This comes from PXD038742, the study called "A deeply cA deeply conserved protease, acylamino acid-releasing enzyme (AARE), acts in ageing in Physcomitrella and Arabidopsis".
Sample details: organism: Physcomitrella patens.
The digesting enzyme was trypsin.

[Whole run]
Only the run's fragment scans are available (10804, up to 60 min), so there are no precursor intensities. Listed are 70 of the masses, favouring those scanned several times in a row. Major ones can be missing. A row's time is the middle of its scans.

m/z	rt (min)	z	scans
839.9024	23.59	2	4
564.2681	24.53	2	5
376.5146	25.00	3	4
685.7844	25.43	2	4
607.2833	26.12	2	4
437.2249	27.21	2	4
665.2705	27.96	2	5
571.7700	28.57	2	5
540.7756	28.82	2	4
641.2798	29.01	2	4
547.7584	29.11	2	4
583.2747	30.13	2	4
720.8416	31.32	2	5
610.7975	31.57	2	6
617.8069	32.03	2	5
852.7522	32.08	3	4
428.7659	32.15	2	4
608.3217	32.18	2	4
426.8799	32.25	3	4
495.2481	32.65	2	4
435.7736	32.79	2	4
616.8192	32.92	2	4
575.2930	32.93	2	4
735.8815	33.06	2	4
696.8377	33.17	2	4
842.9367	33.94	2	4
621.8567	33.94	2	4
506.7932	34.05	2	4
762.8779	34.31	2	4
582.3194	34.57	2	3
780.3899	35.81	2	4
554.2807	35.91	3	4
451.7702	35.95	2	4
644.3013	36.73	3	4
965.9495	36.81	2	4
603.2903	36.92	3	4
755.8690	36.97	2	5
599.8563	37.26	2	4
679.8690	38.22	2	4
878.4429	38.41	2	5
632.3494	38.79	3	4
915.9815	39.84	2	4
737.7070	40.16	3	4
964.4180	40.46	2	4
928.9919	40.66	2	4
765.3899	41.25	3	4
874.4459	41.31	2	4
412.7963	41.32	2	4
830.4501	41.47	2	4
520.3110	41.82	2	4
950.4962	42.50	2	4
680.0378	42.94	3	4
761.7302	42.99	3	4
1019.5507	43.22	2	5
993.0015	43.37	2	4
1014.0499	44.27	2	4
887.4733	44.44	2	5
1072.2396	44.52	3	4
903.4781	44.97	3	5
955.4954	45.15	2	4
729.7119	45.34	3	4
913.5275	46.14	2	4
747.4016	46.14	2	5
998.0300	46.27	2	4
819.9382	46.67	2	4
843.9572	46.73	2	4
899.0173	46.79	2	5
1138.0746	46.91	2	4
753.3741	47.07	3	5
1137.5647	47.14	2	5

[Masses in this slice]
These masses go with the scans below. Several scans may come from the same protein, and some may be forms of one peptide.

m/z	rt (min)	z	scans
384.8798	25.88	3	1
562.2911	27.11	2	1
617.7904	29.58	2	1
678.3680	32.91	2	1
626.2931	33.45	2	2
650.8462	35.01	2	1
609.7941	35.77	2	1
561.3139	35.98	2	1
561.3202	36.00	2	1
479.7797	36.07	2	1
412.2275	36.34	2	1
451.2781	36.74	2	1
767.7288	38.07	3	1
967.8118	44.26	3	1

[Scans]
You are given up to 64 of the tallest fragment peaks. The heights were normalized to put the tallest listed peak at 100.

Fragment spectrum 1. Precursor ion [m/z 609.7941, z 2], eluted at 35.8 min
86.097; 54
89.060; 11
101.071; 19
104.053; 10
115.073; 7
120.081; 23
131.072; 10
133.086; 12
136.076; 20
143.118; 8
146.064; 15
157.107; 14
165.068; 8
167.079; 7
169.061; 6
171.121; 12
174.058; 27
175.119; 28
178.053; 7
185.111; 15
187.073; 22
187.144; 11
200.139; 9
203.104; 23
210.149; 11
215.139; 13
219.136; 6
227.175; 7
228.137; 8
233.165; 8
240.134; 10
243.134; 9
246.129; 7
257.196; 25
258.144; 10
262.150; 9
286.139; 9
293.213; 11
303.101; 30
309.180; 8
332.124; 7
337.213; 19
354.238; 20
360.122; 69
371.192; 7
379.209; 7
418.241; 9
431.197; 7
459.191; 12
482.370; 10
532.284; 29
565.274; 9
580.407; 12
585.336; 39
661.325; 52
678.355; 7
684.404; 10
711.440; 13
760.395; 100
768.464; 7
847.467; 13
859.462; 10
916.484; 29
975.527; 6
Ions assigned:
760.395,y7
360.122,b3
661.325,y6
303.101,b2
532.284,y5
916.484,y9
175.119,y1
174.058,b1
187.073,int(EG)
146.064,a1
157.107,y1-H2O
459.191,b4
104.053,imm M
859.462,y8
262.150,y2
418.241,y4
286.139,int(EGV)
332.124,a3
431.197,a4
169.061,int(EG-H2O)
Match: [Acetyl]-MEGVVENGVSR
Certainty: very high
Other candidates: none
Protein: RRM domain-containing protein (A0A7I4CCM7, Physcomitrium patens)

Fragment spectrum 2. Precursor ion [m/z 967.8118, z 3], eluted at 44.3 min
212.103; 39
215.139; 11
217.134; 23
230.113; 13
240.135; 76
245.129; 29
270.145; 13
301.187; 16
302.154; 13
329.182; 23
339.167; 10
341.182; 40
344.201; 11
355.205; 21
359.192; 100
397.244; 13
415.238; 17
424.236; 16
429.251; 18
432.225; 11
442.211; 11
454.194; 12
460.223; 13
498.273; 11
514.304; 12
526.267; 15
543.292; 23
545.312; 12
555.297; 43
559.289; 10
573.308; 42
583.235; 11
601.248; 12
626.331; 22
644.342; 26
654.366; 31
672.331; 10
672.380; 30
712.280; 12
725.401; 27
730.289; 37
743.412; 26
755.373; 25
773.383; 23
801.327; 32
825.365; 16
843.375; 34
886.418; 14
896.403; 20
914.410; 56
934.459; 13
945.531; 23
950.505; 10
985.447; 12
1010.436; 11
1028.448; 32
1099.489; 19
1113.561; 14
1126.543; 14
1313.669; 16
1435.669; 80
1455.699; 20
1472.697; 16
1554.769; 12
Ions assigned:
359.192,y4
240.135,int(PAA)
555.297,b6-H2O
573.308,b6
341.182,y4-H2O
212.103,b3-H2O
654.366,b7-H2O
672.380,b7
725.401,b8-H2O
743.412,b8
329.182,b4
543.292,int(PFLAN)
429.251,int(PFLA)
415.238,int(AVML)
1472.697,b15
301.187,a4
1113.561,b12
270.145,int(APT)
302.154,int(AVM)
460.223,b5
230.113,b3
601.248,int(PTDGTE)
545.312,a6
442.211,b5-H2O
432.225,a5
344.201,int(VML)
672.331,int(PFLANE)
Match: GTAVMLVAPTDGTEEIANPFLANETPAAT
Certainty: high
Other candidates: none
Protein: Sm domain-containing protein (LOC112285431, A0A7I4EQH9, Physcomitrium patens)

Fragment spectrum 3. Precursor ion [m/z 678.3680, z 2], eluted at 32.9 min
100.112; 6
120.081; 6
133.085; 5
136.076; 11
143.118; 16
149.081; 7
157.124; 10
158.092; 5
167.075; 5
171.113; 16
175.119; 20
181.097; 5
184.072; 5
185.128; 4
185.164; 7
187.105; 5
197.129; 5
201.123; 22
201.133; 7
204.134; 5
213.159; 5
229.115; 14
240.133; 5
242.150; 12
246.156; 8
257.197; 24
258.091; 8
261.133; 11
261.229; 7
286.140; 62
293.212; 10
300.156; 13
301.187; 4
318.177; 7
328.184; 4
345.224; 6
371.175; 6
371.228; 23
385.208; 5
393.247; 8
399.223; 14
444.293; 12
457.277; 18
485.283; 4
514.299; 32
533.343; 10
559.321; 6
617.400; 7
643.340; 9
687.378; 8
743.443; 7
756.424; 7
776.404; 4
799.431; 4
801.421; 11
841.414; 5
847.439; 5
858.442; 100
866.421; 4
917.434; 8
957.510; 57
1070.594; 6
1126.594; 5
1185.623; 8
Ions assigned:
858.442,y8
286.140,b3
957.510,y9
371.228,a4
175.119,y1
143.118,a2
171.113,b2
399.223,b4
300.156,int(ADI)
444.293,y4
801.421,y7
246.156,y2
687.378,y6
1185.623,y11
185.164,int(IV-CO)
559.321,y5
345.224,y3
1070.594,y10
213.159,int(IV)
385.208,int(DIVG)
158.092,y1-NH3
841.414,y8-NH3
328.184,int(DIV)
Match: VADIVGNQDVVAR
Certainty: very high
Other candidates: none
Protein: AAA+ ATPase domain-containing protein (LOC112293544, A9RE82, Physcomitrium patens)

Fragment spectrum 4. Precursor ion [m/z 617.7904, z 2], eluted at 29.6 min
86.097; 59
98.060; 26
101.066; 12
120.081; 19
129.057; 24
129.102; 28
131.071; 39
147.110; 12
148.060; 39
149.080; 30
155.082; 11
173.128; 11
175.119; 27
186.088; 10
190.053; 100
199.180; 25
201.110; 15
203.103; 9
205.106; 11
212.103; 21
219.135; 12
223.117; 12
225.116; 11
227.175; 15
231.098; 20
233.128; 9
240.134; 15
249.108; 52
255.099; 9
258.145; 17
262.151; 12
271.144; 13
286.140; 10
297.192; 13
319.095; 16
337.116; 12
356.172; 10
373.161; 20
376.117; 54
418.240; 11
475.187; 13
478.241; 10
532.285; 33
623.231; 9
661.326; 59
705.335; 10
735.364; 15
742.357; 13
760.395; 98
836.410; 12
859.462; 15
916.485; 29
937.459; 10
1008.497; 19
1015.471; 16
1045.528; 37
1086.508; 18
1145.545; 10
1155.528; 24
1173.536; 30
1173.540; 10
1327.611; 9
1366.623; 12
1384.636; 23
Against scan 1, the neutral mass is about 15.99 Da heavier. Recurring here: scan 1's y1, y2, y4, y5, y6, y7, y8 and y9. Shifted by that mass: scan 1's b1 to 190.053, b2 to 319.095, b3 to 376.117, b4 to 475.187.
Ions assigned:
190.053,b1
760.395,y7
661.326,y6
376.117,b3
1045.528,y10
532.285,y5
916.485,y9
175.119,y1
319.095,b2
859.462,y8
475.187,b4
262.151,y2
418.240,y4
286.140,int(EGV)
255.099,b2-CH4SO
Match: [Acetyl]-M[Oxidation]EGVVENGVSR
Certainty: very high
Other candidates: none
Protein: RRM domain-containing protein (A0A7I4CCM7, Physcomitrium patens)
Looks chimeric with: LLATTSGDTTVR (2+), giving b2 227.175, y7 735.364, y8 836.410, y9 937.459, y10 1008.497

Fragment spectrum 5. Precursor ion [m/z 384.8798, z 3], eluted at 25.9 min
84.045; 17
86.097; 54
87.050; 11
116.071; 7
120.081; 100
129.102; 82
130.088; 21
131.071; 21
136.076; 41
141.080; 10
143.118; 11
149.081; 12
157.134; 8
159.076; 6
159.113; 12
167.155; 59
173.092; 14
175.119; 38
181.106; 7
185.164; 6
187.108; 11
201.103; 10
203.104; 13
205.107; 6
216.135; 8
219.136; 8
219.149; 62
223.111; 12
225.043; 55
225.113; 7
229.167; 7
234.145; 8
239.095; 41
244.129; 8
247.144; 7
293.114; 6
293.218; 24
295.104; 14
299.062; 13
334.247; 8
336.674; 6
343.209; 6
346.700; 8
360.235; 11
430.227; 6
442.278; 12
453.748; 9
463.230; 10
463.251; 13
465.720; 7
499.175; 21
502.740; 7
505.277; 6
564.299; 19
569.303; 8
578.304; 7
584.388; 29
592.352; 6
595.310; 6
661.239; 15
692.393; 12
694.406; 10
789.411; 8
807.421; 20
Ions assigned:
120.081,imm F
129.102,y1-H2O
219.149,a2
130.088,y1-NH3
807.421,y8
564.299,y6
173.092,y4-NH3++
463.251,y5
692.393,y7
453.748,y9++
789.411,y8-H2O
216.135,y2-H2O
346.700,y7++
234.145,y2
247.144,b2
Match: VFVDKTTGASK
Certainty: very high
Other candidates: none
Protein: RRM domain-containing protein (A0A7I4CCM7, Physcomitrium patens)

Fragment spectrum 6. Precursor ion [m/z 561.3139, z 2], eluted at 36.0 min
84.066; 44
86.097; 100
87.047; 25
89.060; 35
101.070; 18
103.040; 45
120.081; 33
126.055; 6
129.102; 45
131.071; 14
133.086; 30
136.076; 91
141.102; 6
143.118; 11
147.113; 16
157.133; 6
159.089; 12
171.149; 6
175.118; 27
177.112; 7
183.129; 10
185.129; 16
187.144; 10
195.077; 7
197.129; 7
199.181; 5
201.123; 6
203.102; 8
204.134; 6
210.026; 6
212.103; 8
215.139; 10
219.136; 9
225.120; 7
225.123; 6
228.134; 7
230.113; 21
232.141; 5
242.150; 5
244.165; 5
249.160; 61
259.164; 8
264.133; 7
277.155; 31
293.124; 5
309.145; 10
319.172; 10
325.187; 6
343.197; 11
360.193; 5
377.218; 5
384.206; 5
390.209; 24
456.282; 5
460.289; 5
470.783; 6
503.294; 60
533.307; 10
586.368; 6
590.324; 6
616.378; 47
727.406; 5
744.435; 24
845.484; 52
Ions assigned:
86.097,imm L/I
136.076,imm Y
249.160,a2
503.294,y5
845.484,y8
616.378,y6
277.155,b2
175.118,y1
744.435,y7
390.209,y4
230.113,int(TQ)
101.070,imm Q
185.129,int(IA)
343.197,int(LTQ)
187.144,int(LT-CO)
319.172,y3
215.139,int(LT)
212.103,int(TQ-H2O)
197.129,int(LT-H2O)
157.133,int(IA-CO)
470.783,y9-H2O++
325.187,int(LTQ-H2O)
727.406,y7-NH3
232.141,y2
242.150,int(QI)
360.193,b3-H2O
456.282,int(LTQI)
Match: YLTQIIASGR
Certainty: high
Other candidates: none
Protein: Protein kinase domain-containing protein (A0A7I4DDC7, Physcomitrium patens)

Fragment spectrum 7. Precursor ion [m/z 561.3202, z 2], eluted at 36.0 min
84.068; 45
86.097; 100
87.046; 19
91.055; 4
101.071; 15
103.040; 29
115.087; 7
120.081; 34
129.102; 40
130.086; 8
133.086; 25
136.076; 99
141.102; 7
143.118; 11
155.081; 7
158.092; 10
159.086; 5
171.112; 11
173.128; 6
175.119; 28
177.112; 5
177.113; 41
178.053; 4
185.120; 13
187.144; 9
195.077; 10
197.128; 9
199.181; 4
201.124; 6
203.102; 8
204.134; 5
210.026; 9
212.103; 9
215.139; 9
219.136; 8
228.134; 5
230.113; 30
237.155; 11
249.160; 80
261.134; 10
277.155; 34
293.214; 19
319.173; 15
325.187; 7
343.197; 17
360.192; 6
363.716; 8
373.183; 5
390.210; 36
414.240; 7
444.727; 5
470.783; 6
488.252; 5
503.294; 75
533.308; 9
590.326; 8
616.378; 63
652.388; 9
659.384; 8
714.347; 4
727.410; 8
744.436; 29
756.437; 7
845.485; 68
Same precursor as scan 6 and at about the same time. Shared peaks include that scan's b2, y1, y3, y4, y5, y6, y7 and y8.
Ions assigned:
86.097,imm L/I
136.076,imm Y
249.160,a2
503.294,y5
845.485,y8
616.378,y6
390.210,y4
277.155,b2
230.113,int(TQ)
744.436,y7
175.119,y1
343.197,int(LTQ)
319.173,y3
101.071,imm Q
158.092,y1-NH3
212.103,int(TQ-H2O)
187.144,int(LT-CO)
197.128,int(LT-H2O)
215.139,int(LT)
727.410,y7-NH3
363.716,y7-H2O++
325.187,int(LTQ-H2O)
414.240,y8-H2O++
470.783,y9-H2O++
360.192,b3-H2O
373.183,y4-NH3
488.252,b4-H2O
Match: YLTQIIASGR
Certainty: very high
Other candidates: none
Protein: Protein kinase domain-containing protein (A0A7I4DDC7, Physcomitrium patens)

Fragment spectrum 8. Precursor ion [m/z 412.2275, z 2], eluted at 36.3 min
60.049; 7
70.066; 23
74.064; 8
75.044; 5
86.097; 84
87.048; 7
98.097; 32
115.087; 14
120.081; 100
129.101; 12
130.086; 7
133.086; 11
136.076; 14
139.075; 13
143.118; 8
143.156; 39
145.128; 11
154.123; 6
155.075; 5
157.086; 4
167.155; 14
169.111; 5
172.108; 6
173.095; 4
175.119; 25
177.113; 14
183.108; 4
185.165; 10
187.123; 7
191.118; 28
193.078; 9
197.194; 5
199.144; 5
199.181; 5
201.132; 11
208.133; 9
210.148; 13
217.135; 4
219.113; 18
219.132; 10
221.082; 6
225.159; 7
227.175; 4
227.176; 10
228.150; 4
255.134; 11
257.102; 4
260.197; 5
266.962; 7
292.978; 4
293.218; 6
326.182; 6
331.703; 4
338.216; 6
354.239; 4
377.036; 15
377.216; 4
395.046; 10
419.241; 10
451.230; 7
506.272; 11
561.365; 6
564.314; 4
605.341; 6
Ions assigned:
120.081,imm F
191.118,a2
175.119,y1
70.066,imm P
219.113,b2
506.272,y4
419.241,y3
605.341,y5
Match: FAVSPFR
Certainty: low
Other candidates: none
Protein: DNA-directed RNA polymerase subunit alpha, chloroplastic (rpoA, P60315, Physcomitrium patens), if the peptide is right

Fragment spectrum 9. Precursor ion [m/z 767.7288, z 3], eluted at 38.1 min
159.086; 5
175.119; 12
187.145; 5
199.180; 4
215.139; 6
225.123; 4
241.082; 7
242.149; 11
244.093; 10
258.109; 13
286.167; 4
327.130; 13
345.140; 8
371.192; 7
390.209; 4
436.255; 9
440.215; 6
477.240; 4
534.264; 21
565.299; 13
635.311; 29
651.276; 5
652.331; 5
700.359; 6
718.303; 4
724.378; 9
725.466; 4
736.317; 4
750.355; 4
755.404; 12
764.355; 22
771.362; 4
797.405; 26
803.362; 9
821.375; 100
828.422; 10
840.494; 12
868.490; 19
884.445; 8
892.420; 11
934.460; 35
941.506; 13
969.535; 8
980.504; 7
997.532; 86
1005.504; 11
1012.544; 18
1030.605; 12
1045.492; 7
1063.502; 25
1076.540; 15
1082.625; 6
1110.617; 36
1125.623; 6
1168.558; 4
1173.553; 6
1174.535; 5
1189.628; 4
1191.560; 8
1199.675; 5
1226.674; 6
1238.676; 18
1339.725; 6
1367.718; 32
Ions assigned:
821.375,y8
997.532,b8
1110.617,b9
934.460,y9
1367.718,b11
635.311,y6
1063.502,y10
764.355,y7
534.264,y5
868.490,b7
1238.676,b10
258.109,int(QE)
840.494,a7
175.119,y1
755.404,b6
242.149,int(LQ)
244.093,int(EN)
803.362,y8-H2O
345.140,int(GETG)
1191.560,y11
969.535,a8
371.192,int(ELQ)
980.504,b8-NH3
1045.492,y10-H2O
1339.725,a11
1173.553,y11-H2O
1082.625,a9
1174.535,y11-NH3
477.240,y4
199.180,a2
390.209,y3
Match: LLERENLELQELGETGSSQR
Certainty: very high
Other candidates: none
Protein: Protein kinase domain-containing protein (A0A7I4DDC7, Physcomitrium patens)

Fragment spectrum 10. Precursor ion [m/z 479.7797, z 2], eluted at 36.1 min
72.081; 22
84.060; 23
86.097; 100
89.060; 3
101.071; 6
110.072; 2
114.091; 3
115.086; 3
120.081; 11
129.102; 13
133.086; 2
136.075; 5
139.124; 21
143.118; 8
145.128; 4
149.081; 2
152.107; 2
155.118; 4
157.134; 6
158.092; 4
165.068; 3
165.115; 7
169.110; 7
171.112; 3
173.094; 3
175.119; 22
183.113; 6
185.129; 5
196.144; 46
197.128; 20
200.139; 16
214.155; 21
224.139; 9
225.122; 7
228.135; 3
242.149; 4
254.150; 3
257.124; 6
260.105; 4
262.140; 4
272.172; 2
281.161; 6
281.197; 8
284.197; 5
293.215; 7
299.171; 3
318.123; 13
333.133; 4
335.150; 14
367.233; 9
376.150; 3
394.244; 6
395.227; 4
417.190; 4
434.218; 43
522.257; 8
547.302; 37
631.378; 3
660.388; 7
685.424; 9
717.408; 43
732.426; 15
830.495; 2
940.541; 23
Ions assigned:
86.097,imm L/I
717.408,y6
434.218,y3
547.302,y4
72.081,imm V
175.119,y1
214.155,a2
335.150,y2
318.123,y2-NH3
224.139,b2-H2O
143.118,int(LG-CO)
225.122,b2-NH3
660.388,y5
281.161,b3-H2O
101.071,a1
394.244,b4-H2O
284.197,int(LGL)
158.092,y1-NH3
260.105,int(VC[Carbamidomethyl])
395.227,b4-NH3
417.190,y3-NH3
242.149,b2
299.171,b3
171.112,int(LG)
830.495,y7
Match: QLGLIVC[Carbamidomethyl]R
Certainty: very high
Other candidates: none
Protein: Sm domain-containing protein (LOC112285431, A0A7I4EQH9, Physcomitrium patens)

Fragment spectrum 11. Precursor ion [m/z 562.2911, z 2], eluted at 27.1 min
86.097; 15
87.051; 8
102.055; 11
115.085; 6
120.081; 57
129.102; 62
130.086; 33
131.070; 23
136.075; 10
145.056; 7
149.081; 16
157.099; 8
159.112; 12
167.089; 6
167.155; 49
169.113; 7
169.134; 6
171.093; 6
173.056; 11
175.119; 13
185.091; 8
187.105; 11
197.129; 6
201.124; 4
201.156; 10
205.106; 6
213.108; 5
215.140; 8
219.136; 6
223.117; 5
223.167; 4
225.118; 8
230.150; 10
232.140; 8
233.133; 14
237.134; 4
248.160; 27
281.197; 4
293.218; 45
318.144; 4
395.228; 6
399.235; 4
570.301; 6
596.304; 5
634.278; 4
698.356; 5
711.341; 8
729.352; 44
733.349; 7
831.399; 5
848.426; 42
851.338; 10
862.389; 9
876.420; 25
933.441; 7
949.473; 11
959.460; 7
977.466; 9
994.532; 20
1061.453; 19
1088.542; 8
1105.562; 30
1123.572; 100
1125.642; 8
Ions assigned:
1123.572,precursor
129.102,y1-H2O
120.081,imm F
729.352,b6
848.426,a7
130.086,y1-NH3
248.160,y2
876.420,b7
994.532,y8
86.097,imm L/I
102.055,a1
949.473,a8
230.150,y2-H2O
977.466,b8
215.140,a2
711.341,b6-H2O
959.460,b8-H2O
395.228,y3
596.304,y5
399.235,b3
Match: ELRESNFTK
Certainty: high
Other candidates: none

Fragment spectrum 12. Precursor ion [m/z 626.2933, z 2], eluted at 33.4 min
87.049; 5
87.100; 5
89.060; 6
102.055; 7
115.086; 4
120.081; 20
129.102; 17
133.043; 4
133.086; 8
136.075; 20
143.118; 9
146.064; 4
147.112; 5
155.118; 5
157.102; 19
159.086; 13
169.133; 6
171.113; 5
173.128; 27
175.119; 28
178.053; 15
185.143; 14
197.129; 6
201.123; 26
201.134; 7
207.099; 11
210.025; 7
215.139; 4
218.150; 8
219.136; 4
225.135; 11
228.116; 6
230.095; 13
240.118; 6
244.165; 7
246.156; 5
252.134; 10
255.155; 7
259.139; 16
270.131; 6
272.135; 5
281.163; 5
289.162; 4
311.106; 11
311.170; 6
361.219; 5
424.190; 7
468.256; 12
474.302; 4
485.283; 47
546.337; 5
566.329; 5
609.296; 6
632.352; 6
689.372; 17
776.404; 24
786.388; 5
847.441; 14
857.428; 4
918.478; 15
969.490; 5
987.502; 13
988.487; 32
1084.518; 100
Ions assigned: nothing assigned
Match: no peptide assigned

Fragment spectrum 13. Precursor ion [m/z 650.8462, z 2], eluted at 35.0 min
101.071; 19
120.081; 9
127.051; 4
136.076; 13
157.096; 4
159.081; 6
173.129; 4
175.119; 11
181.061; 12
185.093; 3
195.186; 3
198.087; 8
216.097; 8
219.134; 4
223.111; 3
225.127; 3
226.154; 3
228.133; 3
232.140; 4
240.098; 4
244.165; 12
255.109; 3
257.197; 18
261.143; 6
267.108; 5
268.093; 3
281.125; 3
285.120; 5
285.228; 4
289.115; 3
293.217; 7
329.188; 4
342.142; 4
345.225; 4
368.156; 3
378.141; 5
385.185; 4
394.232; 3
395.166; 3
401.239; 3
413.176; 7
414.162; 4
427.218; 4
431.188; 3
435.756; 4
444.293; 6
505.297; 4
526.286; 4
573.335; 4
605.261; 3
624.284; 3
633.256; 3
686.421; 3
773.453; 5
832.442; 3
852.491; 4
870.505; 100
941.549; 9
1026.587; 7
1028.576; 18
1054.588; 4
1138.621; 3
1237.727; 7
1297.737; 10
Ions assigned:
870.505,y8
101.071,imm Q
1028.576,y10
175.119,y1
941.549,y9
198.087,int(SQ-H2O)
216.097,int(SQ)
413.176,b5-H2O
444.293,y4
773.453,y7
342.142,b4-H2O
852.491,y8-H2O
526.286,int(PSLEV)
232.140,y2
573.335,y5
414.162,b5-NH3
157.096,int(PS-CO)
127.051,b2-H2O
427.218,int(PSLE)
435.756,y8++
345.225,y3
185.093,int(PS)
1138.621,y11-H2O
255.109,b3-H2O
686.421,y6
431.188,b5
Match: GSQSAPSLEVIGR
Certainty: very high
Other candidates: none
Protein: Protein kinase domain-containing protein (A0A7I4DDC7, Physcomitrium patens)

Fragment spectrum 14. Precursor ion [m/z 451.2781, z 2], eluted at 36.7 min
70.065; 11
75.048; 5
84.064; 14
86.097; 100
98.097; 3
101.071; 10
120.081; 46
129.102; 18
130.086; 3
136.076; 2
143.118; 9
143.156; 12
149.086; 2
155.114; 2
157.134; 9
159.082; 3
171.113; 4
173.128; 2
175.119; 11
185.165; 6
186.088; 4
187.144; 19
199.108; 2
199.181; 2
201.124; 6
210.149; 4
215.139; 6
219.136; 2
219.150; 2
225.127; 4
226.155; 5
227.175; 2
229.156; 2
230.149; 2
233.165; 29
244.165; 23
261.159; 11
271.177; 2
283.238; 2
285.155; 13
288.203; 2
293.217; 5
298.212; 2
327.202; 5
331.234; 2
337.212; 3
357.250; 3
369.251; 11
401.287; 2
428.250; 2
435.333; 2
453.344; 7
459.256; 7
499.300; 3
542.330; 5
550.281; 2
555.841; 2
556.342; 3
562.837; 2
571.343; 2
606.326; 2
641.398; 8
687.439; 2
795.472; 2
Ions assigned:
86.097,imm L/I
120.081,imm F
233.165,a2
244.165,y2
129.102,y1-H2O
285.155,int(VGQ)
261.159,b2
70.065,imm P
101.071,imm Q
641.398,y6
542.330,y5
226.155,y2-H2O
186.088,int(GQ)
130.086,y1-NH3
357.250,y3
Match: LFVGQLPK
Certainty: high
Other candidates: none
Protein: RRM domain-containing protein (A0A7I4CCM7, Physcomitrium patens)

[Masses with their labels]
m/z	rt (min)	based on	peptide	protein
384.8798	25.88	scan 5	VFVDKTTGASK	RRM domain-containing protein (A0A7I4CCM7)
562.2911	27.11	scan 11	ELRESNFTK	-
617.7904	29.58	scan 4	[Acetyl]-M[Oxidation]EGVVENGVSR	RRM domain-containing protein (A0A7I4CCM7)
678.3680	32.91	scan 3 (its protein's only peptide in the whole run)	VADIVGNQDVVAR	AAA+ ATPase domain-containing protein (A9RE82) (rests on one peptide)
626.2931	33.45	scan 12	unknown	-
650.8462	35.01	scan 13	GSQSAPSLEVIGR	Protein kinase domain-containing protein (A0A7I4DDC7)
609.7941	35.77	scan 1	[Acetyl]-MEGVVENGVSR	RRM domain-containing protein (A0A7I4CCM7)
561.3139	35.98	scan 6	YLTQIIASGR	Protein kinase domain-containing protein (A0A7I4DDC7)
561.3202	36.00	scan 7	YLTQIIASGR	Protein kinase domain-containing protein (A0A7I4DDC7)
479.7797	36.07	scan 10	QLGLIVC[Carbamidomethyl]R	Sm domain-containing protein (A0A7I4EQH9)
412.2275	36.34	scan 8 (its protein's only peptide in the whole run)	FAVSPFR (uncertain)	rpoA, if the peptide is right (rests on one peptide)
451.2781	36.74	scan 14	LFVGQLPK	RRM domain-containing protein (A0A7I4CCM7)
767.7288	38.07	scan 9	LLERENLELQELGETGSSQR	Protein kinase domain-containing protein (A0A7I4DDC7)
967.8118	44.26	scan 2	GTAVMLVAPTDGTEEIANPFLANETPAAT	Sm domain-containing protein (A0A7I4EQH9)

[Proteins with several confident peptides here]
- Scans 1, 4, 5 and 14: 3 peptides of RRM domain-containing protein (A0A7I4CCM7, Physcomitrium patens). These scans cover residues 9-19, 26-33 and 369-379 of its 423 residues.
- Scans 2 and 10: 2 peptides of Sm domain-containing protein (LOC112285431, A0A7I4EQH9, Physcomitrium patens). These scans cover residues 73-109 of its 109 residues.
- Scans 6, 7, 9 and 13: 3 peptides of Protein kinase domain-containing protein (A0A7I4DDC7, Physcomitrium patens). These scans cover residues 243-255, 384-403 and 525-534 of its 771 residues.